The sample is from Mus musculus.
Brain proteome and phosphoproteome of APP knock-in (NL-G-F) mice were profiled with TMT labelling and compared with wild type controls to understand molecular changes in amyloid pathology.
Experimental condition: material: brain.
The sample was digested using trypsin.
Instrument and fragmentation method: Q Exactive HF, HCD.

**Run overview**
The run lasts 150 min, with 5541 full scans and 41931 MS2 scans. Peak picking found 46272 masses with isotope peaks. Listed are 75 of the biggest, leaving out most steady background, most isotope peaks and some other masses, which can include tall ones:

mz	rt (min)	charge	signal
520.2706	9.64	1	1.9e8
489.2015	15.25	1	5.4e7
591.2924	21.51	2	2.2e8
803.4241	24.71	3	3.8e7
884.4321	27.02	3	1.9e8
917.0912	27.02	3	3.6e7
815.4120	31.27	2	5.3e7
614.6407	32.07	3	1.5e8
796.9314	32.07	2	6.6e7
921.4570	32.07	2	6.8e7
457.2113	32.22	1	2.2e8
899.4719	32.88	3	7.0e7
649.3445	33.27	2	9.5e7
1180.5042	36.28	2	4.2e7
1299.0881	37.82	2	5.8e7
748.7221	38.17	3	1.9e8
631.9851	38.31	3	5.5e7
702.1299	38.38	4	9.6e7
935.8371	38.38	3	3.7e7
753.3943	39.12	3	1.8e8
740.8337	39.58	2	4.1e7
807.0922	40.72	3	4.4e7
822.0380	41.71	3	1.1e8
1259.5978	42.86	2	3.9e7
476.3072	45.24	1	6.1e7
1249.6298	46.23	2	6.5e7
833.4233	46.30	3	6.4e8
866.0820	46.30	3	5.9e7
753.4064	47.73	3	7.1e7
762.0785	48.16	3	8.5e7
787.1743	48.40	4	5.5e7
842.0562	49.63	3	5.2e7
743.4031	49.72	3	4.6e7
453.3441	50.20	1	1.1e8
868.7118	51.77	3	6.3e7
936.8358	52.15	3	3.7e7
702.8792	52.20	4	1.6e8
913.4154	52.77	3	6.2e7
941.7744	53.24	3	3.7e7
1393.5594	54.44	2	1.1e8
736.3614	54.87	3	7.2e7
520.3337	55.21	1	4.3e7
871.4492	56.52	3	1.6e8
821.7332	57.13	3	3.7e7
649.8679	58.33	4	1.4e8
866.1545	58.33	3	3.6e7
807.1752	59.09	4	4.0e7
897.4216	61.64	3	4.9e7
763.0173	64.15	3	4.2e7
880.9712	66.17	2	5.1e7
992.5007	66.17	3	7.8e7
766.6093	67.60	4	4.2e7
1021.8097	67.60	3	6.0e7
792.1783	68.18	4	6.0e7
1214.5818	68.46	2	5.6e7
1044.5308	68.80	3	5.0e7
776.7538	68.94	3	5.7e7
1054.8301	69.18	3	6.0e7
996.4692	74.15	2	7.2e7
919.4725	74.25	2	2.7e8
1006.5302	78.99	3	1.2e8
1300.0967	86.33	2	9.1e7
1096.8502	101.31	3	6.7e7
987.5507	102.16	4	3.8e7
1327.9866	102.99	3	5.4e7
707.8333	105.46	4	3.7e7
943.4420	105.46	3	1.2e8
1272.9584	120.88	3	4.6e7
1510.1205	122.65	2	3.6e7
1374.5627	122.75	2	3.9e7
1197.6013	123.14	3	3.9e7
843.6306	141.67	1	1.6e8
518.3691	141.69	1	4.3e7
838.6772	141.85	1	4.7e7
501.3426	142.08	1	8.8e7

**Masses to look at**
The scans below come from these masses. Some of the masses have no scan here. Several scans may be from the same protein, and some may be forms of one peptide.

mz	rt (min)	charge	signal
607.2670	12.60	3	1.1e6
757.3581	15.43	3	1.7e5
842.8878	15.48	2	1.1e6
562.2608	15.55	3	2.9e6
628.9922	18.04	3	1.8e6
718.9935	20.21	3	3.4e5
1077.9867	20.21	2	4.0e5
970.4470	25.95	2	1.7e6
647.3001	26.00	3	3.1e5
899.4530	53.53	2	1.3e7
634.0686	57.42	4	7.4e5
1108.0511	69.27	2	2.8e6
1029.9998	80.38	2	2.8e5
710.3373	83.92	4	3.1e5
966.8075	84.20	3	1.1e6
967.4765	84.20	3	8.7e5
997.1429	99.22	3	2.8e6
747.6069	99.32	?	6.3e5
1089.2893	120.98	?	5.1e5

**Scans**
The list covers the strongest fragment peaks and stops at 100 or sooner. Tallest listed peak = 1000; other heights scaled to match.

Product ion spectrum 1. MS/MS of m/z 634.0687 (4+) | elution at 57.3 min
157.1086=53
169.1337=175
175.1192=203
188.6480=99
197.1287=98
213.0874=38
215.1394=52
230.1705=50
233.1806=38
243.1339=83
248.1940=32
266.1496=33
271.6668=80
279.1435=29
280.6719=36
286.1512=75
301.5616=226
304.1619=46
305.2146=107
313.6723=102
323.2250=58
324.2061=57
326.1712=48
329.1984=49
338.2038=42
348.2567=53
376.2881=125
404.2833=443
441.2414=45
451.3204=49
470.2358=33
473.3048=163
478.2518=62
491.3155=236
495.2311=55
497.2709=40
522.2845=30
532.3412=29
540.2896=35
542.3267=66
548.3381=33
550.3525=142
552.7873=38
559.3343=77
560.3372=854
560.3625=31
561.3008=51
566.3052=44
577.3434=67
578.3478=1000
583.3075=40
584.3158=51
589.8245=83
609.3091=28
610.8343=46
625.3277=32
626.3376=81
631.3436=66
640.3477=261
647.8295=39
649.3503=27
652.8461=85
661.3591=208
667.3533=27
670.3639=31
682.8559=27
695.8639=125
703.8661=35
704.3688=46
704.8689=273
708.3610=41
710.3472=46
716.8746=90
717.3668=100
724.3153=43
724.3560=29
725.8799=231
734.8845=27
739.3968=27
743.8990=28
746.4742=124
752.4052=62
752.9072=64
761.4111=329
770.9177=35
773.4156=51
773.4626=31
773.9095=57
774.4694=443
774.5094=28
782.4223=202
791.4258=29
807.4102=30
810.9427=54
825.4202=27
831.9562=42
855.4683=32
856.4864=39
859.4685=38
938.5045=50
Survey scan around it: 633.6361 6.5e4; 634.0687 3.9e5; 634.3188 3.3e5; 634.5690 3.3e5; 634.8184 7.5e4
What each peak is:
y1-18	157.1086
int(PV-28)	169.1337
y1	175.1192
int(PV)	197.1287
int(LE-28)	215.1394
int(LE)	243.1339
y2-18	286.1512
y2	304.1619
intact tag	305.2146
y5-98^2	313.6723
a1	376.2881
b1	404.2833
b2-18	473.3048
b2	491.3155
a3	550.3525
b3-18	560.3372
b3	578.3478
y5-98	626.3376
y11-98^2	710.3472
y5	724.3153
a5	746.4742
b5	774.4694
b13-98^2	856.4864
Shortlist:
  (tmtpro)-VSSPVLETVQQRT(ph)PS(ph)RER | 75%
  (tmtpro)-VSSPVLET(ph)VQQRTPS(ph)RER | 10%
The site of the modification is ambiguous.
Source protein: Serine/arginine repetitive matrix protein 2 (Srrm2, Q8BTI8)

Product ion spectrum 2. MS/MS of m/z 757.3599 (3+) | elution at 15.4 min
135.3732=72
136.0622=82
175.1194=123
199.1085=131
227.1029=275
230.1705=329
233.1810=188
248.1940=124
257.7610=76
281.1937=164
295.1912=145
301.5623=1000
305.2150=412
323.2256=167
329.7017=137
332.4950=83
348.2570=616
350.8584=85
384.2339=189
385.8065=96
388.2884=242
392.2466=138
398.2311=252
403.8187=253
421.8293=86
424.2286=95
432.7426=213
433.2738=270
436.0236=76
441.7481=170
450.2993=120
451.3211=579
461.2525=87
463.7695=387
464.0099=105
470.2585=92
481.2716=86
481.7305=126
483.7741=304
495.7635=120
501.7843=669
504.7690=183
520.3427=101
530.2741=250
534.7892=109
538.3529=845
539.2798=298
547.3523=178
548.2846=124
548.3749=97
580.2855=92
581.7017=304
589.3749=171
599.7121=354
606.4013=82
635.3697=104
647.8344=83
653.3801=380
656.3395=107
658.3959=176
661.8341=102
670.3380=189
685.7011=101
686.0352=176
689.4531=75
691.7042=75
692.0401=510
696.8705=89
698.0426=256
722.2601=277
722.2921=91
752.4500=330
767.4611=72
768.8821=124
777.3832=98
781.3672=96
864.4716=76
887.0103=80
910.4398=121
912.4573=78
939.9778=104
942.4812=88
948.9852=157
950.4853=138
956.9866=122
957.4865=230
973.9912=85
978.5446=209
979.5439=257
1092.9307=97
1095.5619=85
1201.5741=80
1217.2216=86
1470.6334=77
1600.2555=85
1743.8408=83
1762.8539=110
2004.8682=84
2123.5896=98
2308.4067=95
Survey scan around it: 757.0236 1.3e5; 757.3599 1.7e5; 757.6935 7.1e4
What each peak is:
b2^2	295.1912
intact tag	305.2150
b3-98^2	329.7017
b4-98^2	398.2311
b1	433.2738
b5-98^2	441.7481
y1	451.3211
b6-98^2	470.2585
b5-18^2	481.7305
y2-18	520.3427
y2	538.3529
b2	589.3749
y3-18	635.3697
y3	653.3801
b3-98	658.3959
y4	752.4500
y5-17	864.4716
y6	978.5446
y6+i	979.5439
Shortlist:
  (tmtpro)-QRS(ph)HSGSS(ph)PEVDSK(tmtpro) as its M+1 isotope | 75%
  (tmtpro)-QRS(ph)HSGS(ph)SPEVDSK(tmtpro) as its M+1 isotope | 20%
The site of the modification is ambiguous.
Source protein: Serine/arginine repetitive matrix protein 2 (Srrm2, Q8BTI8)

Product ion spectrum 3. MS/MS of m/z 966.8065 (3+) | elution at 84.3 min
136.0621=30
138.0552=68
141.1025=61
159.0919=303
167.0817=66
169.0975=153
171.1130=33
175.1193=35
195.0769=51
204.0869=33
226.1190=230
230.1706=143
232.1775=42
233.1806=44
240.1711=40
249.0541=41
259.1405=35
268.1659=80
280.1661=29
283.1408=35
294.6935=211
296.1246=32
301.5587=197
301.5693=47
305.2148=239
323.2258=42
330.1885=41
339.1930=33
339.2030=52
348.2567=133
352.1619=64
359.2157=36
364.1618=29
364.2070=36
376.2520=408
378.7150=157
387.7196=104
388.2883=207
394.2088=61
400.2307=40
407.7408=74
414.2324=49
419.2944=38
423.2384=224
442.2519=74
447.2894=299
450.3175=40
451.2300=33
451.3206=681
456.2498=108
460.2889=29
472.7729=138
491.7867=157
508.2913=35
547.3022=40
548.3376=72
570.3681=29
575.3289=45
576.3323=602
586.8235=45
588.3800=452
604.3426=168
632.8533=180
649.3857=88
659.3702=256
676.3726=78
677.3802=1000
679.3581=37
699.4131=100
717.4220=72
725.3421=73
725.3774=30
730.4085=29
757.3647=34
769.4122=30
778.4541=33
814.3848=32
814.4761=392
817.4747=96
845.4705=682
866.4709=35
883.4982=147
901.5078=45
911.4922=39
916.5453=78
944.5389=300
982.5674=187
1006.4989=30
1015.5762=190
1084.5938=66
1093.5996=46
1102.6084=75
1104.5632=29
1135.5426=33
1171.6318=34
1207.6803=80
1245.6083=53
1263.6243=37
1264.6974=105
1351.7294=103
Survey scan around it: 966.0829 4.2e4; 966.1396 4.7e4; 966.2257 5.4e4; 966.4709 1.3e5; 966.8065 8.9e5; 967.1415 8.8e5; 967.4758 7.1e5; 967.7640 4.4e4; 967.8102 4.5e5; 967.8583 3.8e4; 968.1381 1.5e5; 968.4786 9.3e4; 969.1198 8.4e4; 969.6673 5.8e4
What each peak is:
int(PA-28)	141.1025
immonium W	159.0919
int(PA)	169.0975
int(AV)	171.1130
int(PQ)	226.1190
int(SC[+58.0055])	249.0541
int(PAV)	268.1659
int(GPQ)	283.1408
y2^2	294.6935
intact tag	305.2148
int(PAVA)	339.2030
a1	348.2567
y3^2	359.2157
int(PEH)	364.1618
b1	376.2520
y4^2	407.7408
a2	419.2944
y5-98^2	442.2519
b2	447.2894
y1	451.3206
y6-98^2	491.7867
a3	548.3376
y2-18	570.3681
b3	576.3323
y2	588.3800
y8-98^2	604.3426
y9-98^2	632.8533
a4	649.3857
b4-18	659.3702
y10-98^2	676.3726
b4	677.3802
y3-18	699.4131
y3	717.4220
y11-98^2	769.4122
y4	814.4761
a6	817.4747
b6	845.4705
y5-98	883.4982
a7	916.5453
b7	944.5389
y6-98	982.5674
b8	1015.5762
b9-18	1084.5938
b9	1102.6084
y8-98	1207.6803
b10-18	1245.6083
b10	1263.6243
y9-98	1264.6974
y10-98	1351.7294
Shortlist:
  [+304.2071]-AAETPAVASC[+58.0055]WSGPQVS[+79.9663]PEHK[+304.2071] | 90%
Source protein: Serine/arginine repetitive matrix protein 2 (Srrm2, Q8BTI8)

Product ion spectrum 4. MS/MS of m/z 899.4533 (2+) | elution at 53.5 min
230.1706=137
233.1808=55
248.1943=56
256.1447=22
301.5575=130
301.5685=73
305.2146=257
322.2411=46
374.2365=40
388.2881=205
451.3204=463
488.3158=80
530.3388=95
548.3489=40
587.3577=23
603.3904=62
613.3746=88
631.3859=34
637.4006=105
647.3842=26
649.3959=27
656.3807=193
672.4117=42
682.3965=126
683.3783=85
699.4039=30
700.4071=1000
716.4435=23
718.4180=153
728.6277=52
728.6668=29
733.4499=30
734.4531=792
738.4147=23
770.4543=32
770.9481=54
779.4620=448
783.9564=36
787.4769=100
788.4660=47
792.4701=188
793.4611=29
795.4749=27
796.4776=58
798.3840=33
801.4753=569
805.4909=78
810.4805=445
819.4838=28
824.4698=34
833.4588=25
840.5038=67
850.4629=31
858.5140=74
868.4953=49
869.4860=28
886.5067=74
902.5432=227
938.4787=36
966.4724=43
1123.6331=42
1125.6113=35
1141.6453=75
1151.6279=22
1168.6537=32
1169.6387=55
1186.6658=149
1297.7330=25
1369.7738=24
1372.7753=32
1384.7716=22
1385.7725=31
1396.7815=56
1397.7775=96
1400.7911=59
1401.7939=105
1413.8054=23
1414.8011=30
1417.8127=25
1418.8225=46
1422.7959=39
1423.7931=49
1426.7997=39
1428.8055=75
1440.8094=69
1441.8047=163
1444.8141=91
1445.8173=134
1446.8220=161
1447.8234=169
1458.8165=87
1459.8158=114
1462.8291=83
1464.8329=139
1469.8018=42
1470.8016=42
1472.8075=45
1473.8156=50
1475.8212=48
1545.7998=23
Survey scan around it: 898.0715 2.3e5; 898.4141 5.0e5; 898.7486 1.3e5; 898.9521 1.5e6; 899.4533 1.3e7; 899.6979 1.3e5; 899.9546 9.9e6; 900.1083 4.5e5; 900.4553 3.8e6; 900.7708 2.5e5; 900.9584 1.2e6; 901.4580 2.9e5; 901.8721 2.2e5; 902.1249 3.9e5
What each peak is:
intact tag	305.2146
y1	451.3204
b2-18	530.3388
b2	548.3489
b3-98	631.3859
y2	637.4006
y3-18	716.4435
y3	734.4531
y4-18	787.4769
y4-17	788.4660
b4-98	798.3840
y4	805.4909
parent-98^2	850.4629
y5	902.5432
b6-98	966.4724
Shortlist:
  (tmtpro)-SRT(ph)S(ph)PAPWK(tmtpro) | 65%
  (tmtpro)-S(ph)RTS(ph)PAPWK(tmtpro) | 30%
The site of the modification is ambiguous.
Source protein: Serine/arginine repetitive matrix protein 2 (Srrm2, Q8BTI8)

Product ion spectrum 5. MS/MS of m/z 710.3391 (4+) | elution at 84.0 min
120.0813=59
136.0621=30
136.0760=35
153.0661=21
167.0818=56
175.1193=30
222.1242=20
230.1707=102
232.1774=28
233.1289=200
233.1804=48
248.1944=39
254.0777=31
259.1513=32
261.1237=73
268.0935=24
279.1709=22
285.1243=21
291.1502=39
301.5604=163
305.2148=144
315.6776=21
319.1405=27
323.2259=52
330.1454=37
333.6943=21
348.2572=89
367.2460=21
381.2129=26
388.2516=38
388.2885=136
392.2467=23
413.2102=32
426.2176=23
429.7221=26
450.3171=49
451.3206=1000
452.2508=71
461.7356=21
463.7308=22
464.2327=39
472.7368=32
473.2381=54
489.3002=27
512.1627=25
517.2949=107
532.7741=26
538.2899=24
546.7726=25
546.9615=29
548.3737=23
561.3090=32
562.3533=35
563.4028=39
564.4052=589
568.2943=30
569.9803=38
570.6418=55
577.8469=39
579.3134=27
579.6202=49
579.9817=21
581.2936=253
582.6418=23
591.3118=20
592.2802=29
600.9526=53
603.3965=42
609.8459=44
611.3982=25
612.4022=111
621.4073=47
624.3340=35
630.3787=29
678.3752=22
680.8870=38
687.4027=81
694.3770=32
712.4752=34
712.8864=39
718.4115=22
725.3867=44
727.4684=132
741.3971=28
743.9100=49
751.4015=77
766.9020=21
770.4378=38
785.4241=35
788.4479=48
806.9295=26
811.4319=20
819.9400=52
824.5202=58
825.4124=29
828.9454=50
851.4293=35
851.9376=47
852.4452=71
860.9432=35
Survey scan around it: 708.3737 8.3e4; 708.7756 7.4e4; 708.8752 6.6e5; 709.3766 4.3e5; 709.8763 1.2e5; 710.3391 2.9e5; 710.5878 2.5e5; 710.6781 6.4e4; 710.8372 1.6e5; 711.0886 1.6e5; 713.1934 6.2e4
What each peak is:
immonium Y	136.0760
intact tag	305.2148
int(PLR)	367.2460
y1	451.3206
b1	452.2508
b2-64	517.2949
y2	564.4052
b2	581.2936
b8^2	609.8459
b3-64	630.3787
b9^2	678.3752
b4-64	687.4027
b3	694.3770
b10-98^2	712.8864
y3	727.4684
b11-98^2	741.3971
b4	751.4015
b5-64	788.4479
y4	824.5202
b5	852.4452
Shortlist:
  (tmtpro)-M(ox)ELGTPLRHS(ph)GS(ph)TS(ph)PYLK(tmtpro) | 45%
  (tmtpro)-M(ox)ELGTPLRHS(ph)GST(ph)S(ph)PYLK(tmtpro) | 40%
  (tmtpro)-M(ox)ELGTPLRHS(ph)GS(ph)T(ph)SPYLK(tmtpro) | 10%
The site of the modification is ambiguous.
Source protein: Serine/arginine repetitive matrix protein 2 (Srrm2, Q8BTI8)

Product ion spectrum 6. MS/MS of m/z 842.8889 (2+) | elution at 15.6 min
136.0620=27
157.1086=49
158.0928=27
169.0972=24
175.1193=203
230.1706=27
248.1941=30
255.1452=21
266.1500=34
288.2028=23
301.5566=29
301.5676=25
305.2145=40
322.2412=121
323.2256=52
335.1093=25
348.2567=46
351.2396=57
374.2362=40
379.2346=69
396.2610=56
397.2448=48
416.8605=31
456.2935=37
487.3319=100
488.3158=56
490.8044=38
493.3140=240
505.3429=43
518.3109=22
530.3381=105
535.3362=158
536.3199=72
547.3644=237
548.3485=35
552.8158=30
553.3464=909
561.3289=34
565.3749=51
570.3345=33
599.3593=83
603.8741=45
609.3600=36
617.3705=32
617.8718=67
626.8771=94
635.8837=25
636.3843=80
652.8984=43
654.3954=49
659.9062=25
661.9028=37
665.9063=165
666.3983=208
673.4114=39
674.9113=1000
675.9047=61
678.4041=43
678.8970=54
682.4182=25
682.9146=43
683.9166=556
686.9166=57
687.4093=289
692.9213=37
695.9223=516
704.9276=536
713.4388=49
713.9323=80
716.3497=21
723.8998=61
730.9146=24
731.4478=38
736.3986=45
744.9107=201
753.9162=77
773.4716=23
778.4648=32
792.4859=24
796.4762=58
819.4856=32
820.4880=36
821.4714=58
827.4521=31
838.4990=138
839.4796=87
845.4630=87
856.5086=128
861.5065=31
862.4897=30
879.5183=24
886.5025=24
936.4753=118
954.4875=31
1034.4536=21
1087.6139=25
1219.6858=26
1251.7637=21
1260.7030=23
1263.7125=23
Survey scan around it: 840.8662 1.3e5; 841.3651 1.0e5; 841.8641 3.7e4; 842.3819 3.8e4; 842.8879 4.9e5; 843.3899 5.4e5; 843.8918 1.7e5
What each peak is:
y1-18	157.1086
y1-17	158.0928
y1	175.1193
y2	288.2028
intact tag	305.2145
y4	456.2935
b2-98	530.3381
y5-17	536.3199
y5	553.3464
y6-98	636.3843
y6-18	716.3497
y7-98	792.4859
b5-98	1034.4536
Shortlist:
  (tmtpro)-S(ph)RS(ph)RT(ph)PPAIR | 98%
Source protein: Serine/arginine repetitive matrix protein 2 (Srrm2, Q8BTI8)

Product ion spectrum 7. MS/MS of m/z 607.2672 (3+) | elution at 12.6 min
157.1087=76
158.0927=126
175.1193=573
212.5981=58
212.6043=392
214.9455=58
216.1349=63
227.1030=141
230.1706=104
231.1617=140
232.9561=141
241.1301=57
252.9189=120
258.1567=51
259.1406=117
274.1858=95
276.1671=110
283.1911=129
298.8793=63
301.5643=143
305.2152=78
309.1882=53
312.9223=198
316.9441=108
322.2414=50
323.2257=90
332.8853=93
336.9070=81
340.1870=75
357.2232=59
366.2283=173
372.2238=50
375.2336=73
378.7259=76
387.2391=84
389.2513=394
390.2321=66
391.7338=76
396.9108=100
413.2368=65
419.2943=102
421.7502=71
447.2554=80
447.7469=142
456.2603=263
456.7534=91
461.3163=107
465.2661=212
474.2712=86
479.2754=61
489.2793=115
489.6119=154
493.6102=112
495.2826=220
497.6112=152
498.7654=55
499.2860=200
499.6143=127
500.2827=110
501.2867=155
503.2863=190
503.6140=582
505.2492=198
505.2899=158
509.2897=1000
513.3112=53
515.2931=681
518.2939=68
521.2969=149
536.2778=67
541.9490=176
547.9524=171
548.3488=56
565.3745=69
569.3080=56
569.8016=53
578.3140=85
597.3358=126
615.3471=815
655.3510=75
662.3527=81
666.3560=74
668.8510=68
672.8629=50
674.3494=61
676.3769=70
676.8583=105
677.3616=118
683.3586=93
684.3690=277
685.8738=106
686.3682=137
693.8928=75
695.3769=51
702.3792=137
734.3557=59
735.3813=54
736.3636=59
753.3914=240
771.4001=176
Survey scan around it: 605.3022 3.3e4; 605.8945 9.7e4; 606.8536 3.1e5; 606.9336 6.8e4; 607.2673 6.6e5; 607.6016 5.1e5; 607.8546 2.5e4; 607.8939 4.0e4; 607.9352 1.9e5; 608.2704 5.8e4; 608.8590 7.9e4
What each peak is:
y1-18	157.1087
y1-17	158.0927
y1	175.1193
b1^2	231.1617
y2-18	258.1567
y2-17	259.1406
y2	276.1671
intact tag	305.2152
b3-98^2	309.1882
int(PEL)	340.1870
y3-17	372.2238
b4-98^2	387.2391
y3	389.2513
b1	461.3163
y4-18	500.2827
y4	518.2939
b2	548.3488
y5-18	597.3358
y5	615.3471
y6-98	684.3690
Shortlist:
  (tmtpro)-RSS(ph)RS(ph)S(ph)PELTR | 40%
  (tmtpro)-RS(ph)SRS(ph)S(ph)PELTR | 10%
The site of the modification is ambiguous.
Source protein: Serine/arginine repetitive matrix protein 2 (Srrm2, Q8BTI8), if the peptide is right

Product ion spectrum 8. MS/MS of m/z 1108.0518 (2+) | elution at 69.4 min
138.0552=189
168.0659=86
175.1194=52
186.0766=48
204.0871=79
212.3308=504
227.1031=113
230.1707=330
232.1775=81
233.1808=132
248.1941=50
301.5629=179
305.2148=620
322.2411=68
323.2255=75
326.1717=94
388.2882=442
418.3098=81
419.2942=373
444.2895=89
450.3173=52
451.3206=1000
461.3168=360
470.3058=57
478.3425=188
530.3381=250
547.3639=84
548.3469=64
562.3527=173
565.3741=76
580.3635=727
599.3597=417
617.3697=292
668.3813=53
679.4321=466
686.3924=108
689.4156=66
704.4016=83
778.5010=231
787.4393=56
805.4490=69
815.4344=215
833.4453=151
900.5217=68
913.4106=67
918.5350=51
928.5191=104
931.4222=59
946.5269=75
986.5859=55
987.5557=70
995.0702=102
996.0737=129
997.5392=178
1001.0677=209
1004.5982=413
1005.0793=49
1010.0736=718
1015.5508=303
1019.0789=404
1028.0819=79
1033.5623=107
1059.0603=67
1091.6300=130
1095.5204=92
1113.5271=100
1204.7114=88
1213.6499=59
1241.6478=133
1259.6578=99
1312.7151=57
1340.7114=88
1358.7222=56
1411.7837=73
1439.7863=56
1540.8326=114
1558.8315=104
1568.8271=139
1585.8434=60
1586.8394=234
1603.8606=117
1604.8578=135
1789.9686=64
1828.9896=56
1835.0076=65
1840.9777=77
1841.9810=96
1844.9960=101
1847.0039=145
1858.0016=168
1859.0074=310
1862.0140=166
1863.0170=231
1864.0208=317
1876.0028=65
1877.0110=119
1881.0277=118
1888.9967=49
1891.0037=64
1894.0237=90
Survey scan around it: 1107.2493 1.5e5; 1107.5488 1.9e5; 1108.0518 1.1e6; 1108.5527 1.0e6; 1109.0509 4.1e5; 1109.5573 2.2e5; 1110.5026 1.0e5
What each peak is:
intact tag	305.2148
int(PEV)	326.1717
y1	451.3206
b1	461.3168
b2-18	530.3381
b2	548.3469
y2-18	562.3527
y2	580.3635
b3-98	617.3697
y3	679.4321
b4-98	704.4016
y4	778.5010
b5-98	833.4453
b5-18	913.4106
b5	931.4222
b6-98	946.5269
y6-18	986.5859
y6	1004.5982
parent-98^2	1059.0603
b7-98	1113.5271
Shortlist:
  (tmtpro)-RSS(ph)SELS(ph)PEVVEK(tmtpro) | 65%
  (tmtpro)-RSSS(ph)ELS(ph)PEVVEK(tmtpro) | 20%
  (tmtpro)-RS(ph)SSELS(ph)PEVVEK(tmtpro) | 10%
The site of the modification is ambiguous.
Source protein: Serine/arginine repetitive matrix protein 2 (Srrm2, Q8BTI8)

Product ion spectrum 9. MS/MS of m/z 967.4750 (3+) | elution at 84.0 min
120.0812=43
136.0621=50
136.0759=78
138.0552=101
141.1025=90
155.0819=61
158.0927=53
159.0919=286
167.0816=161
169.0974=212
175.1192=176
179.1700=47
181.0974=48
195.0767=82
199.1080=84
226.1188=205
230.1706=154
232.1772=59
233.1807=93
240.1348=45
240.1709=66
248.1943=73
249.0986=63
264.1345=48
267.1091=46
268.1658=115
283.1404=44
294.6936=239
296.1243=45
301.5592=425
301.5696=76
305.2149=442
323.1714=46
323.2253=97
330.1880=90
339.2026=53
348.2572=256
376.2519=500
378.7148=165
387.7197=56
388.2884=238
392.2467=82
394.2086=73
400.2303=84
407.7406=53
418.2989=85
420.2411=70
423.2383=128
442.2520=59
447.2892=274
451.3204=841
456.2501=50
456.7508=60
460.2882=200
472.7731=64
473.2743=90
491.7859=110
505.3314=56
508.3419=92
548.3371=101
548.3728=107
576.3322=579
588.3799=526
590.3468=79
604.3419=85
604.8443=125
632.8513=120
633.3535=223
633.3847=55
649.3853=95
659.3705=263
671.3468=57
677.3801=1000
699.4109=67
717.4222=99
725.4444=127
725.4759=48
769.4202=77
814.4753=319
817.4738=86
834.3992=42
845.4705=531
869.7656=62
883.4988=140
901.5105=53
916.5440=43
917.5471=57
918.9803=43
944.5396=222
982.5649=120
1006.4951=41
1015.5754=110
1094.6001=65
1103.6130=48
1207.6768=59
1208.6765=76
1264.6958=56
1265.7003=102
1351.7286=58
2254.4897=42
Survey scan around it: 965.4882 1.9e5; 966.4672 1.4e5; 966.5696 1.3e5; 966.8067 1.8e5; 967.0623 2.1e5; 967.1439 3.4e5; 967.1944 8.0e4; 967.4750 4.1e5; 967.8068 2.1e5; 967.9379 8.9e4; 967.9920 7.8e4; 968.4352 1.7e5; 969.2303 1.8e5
What each peak is:
int(PA-28)	141.1025
int(GP)	155.0819
immonium W	159.0919
int(PA)	169.0974
int(TP-18)	181.0974
int(TP)	199.1080
int(PQ)	226.1188
int(EH-18)	249.0986
int(EH)	267.1091
int(PAV)	268.1658
int(GPQ)	283.1404
y2^2	294.6936
intact tag	305.2149
int(PAVA)	339.2026
a1	348.2572
b1	376.2519
y4^2	407.7406
y5-98^2	442.2520
b2	447.2892
y1	451.3204
y6-98^2	491.7859
a3	548.3371
b3	576.3322
y2	588.3799
y8-98^2	604.3419
y8-98^2+i	604.8443
y9-98^2	632.8513
y9-98^2+i	633.3535
a4	649.3853
b4-18	659.3705
b4	677.3801
y3-18	699.4109
y3	717.4222
y4	814.4753
a6	817.4738
b6	845.4705
y5-98	883.4988
a7	916.5440
a7+i	917.5471
b7	944.5396
y6-98	982.5649
b8	1015.5754
y8-98	1207.6768
y8-98+i	1208.6765
y9-98	1264.6958
y9-98+i	1265.7003
y10-98	1351.7286
Shortlist:
  [+304.2071]-AAETPAVASC[+58.0055]WSGPQVS[+79.9663]PEHK[+304.2071] as its M+2 isotope | 90%
Source protein: Serine/arginine repetitive matrix protein 2 (Srrm2, Q8BTI8)

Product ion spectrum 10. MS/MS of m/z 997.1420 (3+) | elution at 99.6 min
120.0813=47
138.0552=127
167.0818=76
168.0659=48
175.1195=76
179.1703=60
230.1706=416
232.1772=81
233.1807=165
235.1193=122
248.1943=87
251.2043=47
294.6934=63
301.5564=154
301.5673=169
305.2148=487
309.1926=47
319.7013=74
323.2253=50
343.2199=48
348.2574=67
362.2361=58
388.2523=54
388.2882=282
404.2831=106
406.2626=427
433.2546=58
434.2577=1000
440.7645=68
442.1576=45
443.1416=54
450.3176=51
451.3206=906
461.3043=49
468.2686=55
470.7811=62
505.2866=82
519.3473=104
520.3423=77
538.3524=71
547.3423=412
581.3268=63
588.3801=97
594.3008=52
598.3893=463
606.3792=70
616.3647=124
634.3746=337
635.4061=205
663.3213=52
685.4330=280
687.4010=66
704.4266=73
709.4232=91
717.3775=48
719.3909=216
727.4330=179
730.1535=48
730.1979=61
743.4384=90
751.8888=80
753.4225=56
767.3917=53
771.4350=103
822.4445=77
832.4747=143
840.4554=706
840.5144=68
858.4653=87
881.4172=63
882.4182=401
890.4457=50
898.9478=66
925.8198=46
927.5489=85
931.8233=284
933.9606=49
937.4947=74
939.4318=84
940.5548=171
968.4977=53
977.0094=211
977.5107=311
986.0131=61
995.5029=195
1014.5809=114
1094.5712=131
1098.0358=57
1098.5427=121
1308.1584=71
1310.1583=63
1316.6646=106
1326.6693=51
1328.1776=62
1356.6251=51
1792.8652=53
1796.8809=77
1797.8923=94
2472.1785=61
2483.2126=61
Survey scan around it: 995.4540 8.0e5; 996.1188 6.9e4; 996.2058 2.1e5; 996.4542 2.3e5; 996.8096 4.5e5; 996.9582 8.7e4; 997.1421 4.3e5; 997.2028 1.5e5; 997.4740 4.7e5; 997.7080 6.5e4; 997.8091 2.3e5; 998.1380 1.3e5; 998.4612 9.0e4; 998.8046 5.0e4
What each peak is:
immonium F	120.0813
intact tag	305.2148
a1	406.2626
b1	434.2577
y1	451.3206
a2	519.3473
b2	547.3423
int(PPREN)	594.3008
y2	598.3893
a3	606.3792
b3-18	616.3647
b3	634.3746
y3-18	709.4232
b10-98^2	717.3775
y3	727.4330
a4	743.4384
b4-18	753.4225
b4	771.4350
b5-98	840.4554
y4	840.5144
y5	927.5489
y14-98^2	977.0094
y14-98^2+i	977.5107
y6	1014.5809
Shortlist:
  (tmtpro)-ELSHS(ph)PPRENS(ph)FESSLEFK(tmtpro) as its M+1 isotope | 55%
  (tmtpro)-ELSHS(ph)PPRENSFES(ph)SLEFK(tmtpro) as its M+1 isotope | 40%
The site of the modification is ambiguous.
Source protein: Serine/arginine repetitive matrix protein 2 (Srrm2, Q8BTI8)

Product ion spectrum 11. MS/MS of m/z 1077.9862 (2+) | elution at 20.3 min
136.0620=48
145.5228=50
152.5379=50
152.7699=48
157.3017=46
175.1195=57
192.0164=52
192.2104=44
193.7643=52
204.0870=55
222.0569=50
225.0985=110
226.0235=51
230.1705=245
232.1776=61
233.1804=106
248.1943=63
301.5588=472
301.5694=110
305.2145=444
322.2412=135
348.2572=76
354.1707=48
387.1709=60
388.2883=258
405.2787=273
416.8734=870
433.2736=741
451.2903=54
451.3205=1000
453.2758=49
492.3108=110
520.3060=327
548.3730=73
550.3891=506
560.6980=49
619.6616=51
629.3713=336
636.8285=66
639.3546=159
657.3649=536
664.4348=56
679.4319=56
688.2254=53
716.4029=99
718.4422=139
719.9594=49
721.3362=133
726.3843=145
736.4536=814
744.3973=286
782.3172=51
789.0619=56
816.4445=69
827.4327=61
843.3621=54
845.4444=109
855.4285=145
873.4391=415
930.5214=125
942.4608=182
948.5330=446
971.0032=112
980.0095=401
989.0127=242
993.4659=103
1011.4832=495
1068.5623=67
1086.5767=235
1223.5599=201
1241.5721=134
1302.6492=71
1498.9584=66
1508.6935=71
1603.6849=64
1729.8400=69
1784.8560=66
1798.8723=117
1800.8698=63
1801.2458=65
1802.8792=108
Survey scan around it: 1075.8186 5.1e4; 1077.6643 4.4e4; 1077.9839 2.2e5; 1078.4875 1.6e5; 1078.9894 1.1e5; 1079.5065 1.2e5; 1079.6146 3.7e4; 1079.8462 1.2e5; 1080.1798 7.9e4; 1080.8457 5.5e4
What each peak is:
int(SH)	225.0985
intact tag	305.2145
a1	405.2787
b1	433.2736
y1	451.3205
a2	492.3108
b2	520.3060
y2	550.3891
a3	629.3713
b3-18	639.3546
b3	657.3649
y3	679.4319
a4	716.4029
y4-18	718.4422
b4-18	726.3843
y4	736.4536
b4	744.3973
a5	845.4444
b5-18	855.4285
b5	873.4391
y6-18	930.5214
b6-98	942.4608
y6	948.5330
Shortlist:
  (tmtpro)-QSHSES(ph)S(ph)PDGEVK(tmtpro) | 99%
Source protein: Serine/arginine repetitive matrix protein 2 (Srrm2, Q8BTI8)

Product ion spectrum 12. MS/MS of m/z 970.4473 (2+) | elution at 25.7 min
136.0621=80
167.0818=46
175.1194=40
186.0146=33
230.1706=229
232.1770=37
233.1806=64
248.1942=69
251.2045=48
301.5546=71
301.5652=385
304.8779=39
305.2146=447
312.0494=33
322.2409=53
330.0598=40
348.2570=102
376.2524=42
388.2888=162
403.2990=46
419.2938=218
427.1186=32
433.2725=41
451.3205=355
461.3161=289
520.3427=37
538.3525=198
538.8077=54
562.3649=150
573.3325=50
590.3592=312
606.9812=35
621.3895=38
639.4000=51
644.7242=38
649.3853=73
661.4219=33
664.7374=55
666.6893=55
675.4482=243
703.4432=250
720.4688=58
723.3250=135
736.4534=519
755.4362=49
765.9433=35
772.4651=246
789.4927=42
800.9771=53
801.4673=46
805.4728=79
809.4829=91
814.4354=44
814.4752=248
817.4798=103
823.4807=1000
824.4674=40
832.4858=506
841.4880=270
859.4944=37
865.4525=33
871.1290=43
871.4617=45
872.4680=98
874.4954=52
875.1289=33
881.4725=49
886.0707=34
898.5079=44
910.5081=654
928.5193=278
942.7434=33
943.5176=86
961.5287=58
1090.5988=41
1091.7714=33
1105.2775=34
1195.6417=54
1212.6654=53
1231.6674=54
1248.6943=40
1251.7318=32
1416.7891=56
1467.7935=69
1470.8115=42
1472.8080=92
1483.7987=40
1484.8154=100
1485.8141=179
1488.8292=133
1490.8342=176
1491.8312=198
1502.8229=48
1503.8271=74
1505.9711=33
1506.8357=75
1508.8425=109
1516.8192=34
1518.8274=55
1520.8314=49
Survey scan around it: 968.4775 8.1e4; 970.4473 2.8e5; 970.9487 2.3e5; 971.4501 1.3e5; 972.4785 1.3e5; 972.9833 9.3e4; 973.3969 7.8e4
What each peak is:
intact tag	305.2146
y1	451.3205
b1	461.3161
y2-18	520.3427
y2	538.3525
a2	562.3649
b2-17	573.3325
b2	590.3592
y3-18	621.3895
y3	639.4000
a3	675.4482
b3	703.4432
y4	736.4534
b4-98	772.4651
y5-98	805.4728
Shortlist:
  (tmtpro)-REIS(ph)S(ph)S(ph)PTSK(tmtpro) | 99%
Source protein: Serine/arginine repetitive matrix protein 2 (Srrm2, Q8BTI8)

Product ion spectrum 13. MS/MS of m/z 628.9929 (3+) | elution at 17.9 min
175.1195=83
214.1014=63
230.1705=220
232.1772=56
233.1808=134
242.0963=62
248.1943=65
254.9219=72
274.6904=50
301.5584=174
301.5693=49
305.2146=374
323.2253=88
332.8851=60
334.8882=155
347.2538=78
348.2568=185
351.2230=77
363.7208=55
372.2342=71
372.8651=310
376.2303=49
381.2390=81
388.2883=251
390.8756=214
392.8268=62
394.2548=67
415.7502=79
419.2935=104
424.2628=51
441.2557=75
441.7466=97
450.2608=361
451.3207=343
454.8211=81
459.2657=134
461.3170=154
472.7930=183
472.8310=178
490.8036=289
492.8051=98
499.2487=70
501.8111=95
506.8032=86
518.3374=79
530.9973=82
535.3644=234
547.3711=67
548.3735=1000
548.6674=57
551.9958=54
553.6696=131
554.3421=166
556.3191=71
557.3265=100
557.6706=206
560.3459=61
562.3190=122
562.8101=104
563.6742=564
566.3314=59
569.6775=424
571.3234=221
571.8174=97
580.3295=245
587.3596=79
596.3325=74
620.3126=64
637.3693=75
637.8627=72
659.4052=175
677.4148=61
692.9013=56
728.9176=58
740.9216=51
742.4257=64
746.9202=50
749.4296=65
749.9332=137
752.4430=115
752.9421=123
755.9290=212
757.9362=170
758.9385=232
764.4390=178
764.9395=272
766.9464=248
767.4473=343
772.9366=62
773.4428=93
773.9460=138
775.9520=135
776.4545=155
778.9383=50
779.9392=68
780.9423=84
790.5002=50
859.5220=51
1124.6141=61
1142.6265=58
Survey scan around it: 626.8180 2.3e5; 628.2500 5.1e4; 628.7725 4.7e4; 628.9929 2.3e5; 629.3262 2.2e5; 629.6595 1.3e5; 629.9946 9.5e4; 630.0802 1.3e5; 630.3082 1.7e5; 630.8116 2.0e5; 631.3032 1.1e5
What each peak is:
y2^2	274.6904
intact tag	305.2146
b4-18^2	372.2342
b4^2	381.2390
b5-98^2	415.7502
y1	451.3207
b1	461.3170
b6-98^2	499.2487
b2	518.3374
y2	548.3735
b3-18	587.3596
parent-98^3	596.3325
b8-98^2	620.3126
y3-18	659.4052
y3	677.4148
y4	790.5002
y5-98	859.5220
Shortlist:
  (tmtpro)-RGSRS(ph)S(ph)IEPK(tmtpro) | 60%
  (tmtpro)-RGS(ph)RSS(ph)IEPK(tmtpro) | 35%
The site of the modification is ambiguous.
Source protein: Serine/arginine repetitive matrix protein 2 (Srrm2, Q8BTI8)

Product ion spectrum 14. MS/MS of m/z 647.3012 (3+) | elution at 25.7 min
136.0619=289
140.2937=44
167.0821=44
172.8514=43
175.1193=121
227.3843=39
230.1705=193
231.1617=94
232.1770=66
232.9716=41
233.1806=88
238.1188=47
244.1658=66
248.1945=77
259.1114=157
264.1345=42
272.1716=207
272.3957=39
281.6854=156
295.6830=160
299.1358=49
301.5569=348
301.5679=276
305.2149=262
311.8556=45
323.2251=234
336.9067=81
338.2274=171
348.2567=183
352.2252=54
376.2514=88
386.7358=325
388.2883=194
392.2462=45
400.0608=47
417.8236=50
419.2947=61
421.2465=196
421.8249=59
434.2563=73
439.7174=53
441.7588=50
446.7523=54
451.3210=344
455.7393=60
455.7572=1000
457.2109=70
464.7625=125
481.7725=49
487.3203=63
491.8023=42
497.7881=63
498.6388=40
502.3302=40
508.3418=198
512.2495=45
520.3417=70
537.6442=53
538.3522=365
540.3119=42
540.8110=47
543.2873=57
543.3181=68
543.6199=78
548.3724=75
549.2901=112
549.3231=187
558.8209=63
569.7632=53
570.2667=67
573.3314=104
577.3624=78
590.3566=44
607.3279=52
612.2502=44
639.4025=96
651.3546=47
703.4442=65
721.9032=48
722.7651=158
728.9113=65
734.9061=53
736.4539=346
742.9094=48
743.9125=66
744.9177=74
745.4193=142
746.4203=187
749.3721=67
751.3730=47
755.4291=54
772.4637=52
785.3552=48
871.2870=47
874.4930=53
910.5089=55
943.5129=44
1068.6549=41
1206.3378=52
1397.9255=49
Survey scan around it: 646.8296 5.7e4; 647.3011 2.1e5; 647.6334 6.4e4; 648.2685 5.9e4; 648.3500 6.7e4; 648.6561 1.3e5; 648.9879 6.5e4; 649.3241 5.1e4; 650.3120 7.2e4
The same neutral mass as scan 12, at another charge and at about the same time. Recurring here: scan 12's b2, b3, y1, y2, y3 and y4.
What each peak is:
b1^2	231.1617
b2^2	295.6830
intact tag	305.2149
b3^2	352.2252
b4-98^2	386.7358
y1	451.3210
y2-18	520.3417
y2	538.3522
b2-17	573.3314
b2	590.3566
y3	639.4025
b3	703.4442
y4	736.4539
b4-98	772.4637
Shortlist:
  (tmtpro)-REIS(ph)S(ph)S(ph)PTSK(tmtpro) | 99%
Source protein: Serine/arginine repetitive matrix protein 2 (Srrm2, Q8BTI8)

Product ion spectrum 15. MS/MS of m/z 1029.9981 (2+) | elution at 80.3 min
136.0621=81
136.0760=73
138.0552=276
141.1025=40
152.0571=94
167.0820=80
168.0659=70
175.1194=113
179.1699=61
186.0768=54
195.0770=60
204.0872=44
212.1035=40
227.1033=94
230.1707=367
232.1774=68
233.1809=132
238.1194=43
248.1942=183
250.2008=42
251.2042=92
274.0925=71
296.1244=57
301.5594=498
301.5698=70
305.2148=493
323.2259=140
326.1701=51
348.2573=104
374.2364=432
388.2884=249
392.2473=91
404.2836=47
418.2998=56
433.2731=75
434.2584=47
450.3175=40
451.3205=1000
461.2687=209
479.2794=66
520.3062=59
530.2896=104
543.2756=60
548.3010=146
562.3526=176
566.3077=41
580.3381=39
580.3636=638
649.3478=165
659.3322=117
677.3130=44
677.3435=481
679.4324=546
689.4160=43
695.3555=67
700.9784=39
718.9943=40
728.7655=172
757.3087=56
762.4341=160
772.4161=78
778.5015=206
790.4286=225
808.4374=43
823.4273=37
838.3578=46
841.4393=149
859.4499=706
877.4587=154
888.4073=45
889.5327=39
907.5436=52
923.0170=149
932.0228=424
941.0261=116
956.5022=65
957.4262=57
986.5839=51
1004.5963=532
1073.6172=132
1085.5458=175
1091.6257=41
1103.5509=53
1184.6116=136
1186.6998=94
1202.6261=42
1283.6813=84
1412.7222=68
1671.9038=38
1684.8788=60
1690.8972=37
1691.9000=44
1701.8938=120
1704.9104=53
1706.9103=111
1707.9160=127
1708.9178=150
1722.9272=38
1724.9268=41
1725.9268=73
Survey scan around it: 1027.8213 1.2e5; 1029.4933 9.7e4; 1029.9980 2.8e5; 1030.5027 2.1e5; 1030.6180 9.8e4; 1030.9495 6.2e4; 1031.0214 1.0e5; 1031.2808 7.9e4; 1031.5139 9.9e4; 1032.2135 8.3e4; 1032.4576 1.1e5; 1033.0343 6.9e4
What each peak is:
intact tag	305.2148
int(PEV)	326.1701
b1	392.2473
y1	451.3205
b2-18	461.2687
b2	479.2794
b3-98	548.3010
y2-18	562.3526
y2	580.3636
b4-98	677.3435
y3	679.4324
b4-18	757.3087
y4	778.5015
b5-98	790.4286
b5	888.4073
y5-18	889.5327
y5	907.5436
b6-98	957.4262
y6-18	986.5839
y6	1004.5963
y7-98	1073.6172
y8-98	1186.6998
Shortlist:
  (tmtpro)-SSS(ph)ELS(ph)PEVVEK(tmtpro) | 85%
  (tmtpro)-SS(ph)SELS(ph)PEVVEK(tmtpro) | 10%
The site of the modification is ambiguous.
Source protein: Serine/arginine repetitive matrix protein 2 (Srrm2, Q8BTI8)

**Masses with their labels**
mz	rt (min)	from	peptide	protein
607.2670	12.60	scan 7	(tmtpro)-RSS(ph)RS(ph)S(ph)PELTR (only a guess)	Srrm2, if the peptide is right
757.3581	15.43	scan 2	(tmtpro)-QRS(ph)HSGSS(ph)PEVDSK(tmtpro) as its M+1 isotope (site uncertain)	Srrm2
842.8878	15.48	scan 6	(tmtpro)-S(ph)RS(ph)RT(ph)PPAIR	Srrm2
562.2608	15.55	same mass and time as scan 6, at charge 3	(tmtpro)-S(ph)RS(ph)RT(ph)PPAIR	Srrm2
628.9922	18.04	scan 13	(tmtpro)-RGSRS(ph)S(ph)IEPK(tmtpro) (site uncertain)	Srrm2
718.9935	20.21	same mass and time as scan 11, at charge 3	(tmtpro)-QSHSES(ph)S(ph)PDGEVK(tmtpro)	Srrm2
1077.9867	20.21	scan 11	(tmtpro)-QSHSES(ph)S(ph)PDGEVK(tmtpro)	Srrm2
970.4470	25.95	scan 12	(tmtpro)-REIS(ph)S(ph)S(ph)PTSK(tmtpro)	Srrm2
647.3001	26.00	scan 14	(tmtpro)-REIS(ph)S(ph)S(ph)PTSK(tmtpro)	Srrm2
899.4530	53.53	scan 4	(tmtpro)-SRT(ph)S(ph)PAPWK(tmtpro) (site uncertain)	Srrm2
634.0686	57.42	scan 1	(tmtpro)-VSSPVLETVQQRT(ph)PS(ph)RER (site uncertain)	Srrm2
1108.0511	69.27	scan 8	(tmtpro)-RSS(ph)SELS(ph)PEVVEK(tmtpro) (site uncertain)	Srrm2
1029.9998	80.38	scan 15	(tmtpro)-SSS(ph)ELS(ph)PEVVEK(tmtpro) (site uncertain)	Srrm2
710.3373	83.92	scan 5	(tmtpro)-M(ox)ELGTPLRHS(ph)GS(ph)TS(ph)PYLK(tmtpro) (site uncertain)	Srrm2
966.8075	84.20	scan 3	[+304.2071]-AAETPAVASC[+58.0055]WSGPQVS[+79.9663]PEHK[+304.2071]	Srrm2
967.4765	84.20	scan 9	[+304.2071]-AAETPAVASC[+58.0055]WSGPQVS[+79.9663]PEHK[+304.2071] as its M+2 isotope	Srrm2
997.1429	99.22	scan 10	(tmtpro)-ELSHS(ph)PPRENS(ph)FESSLEFK(tmtpro) as its M+1 isotope (site uncertain)	Srrm2
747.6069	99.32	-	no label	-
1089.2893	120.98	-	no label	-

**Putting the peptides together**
- Scans 1, 2, 3, 4, 5, 6, 8, 9, 10, 11, 12, 13, 14 and 15: 12 peptides of Serine/arginine repetitive matrix protein 2 (Srrm2, Q8BTI8). These scans cover residues 449-458, 845-857, 951-968, 1253-1292, 1337-1349, 1358-1375, 1531-1544, 1626-1635, 1810-1818 and 1970-1979 of its 2703 residues. Scan 7 may belong here too.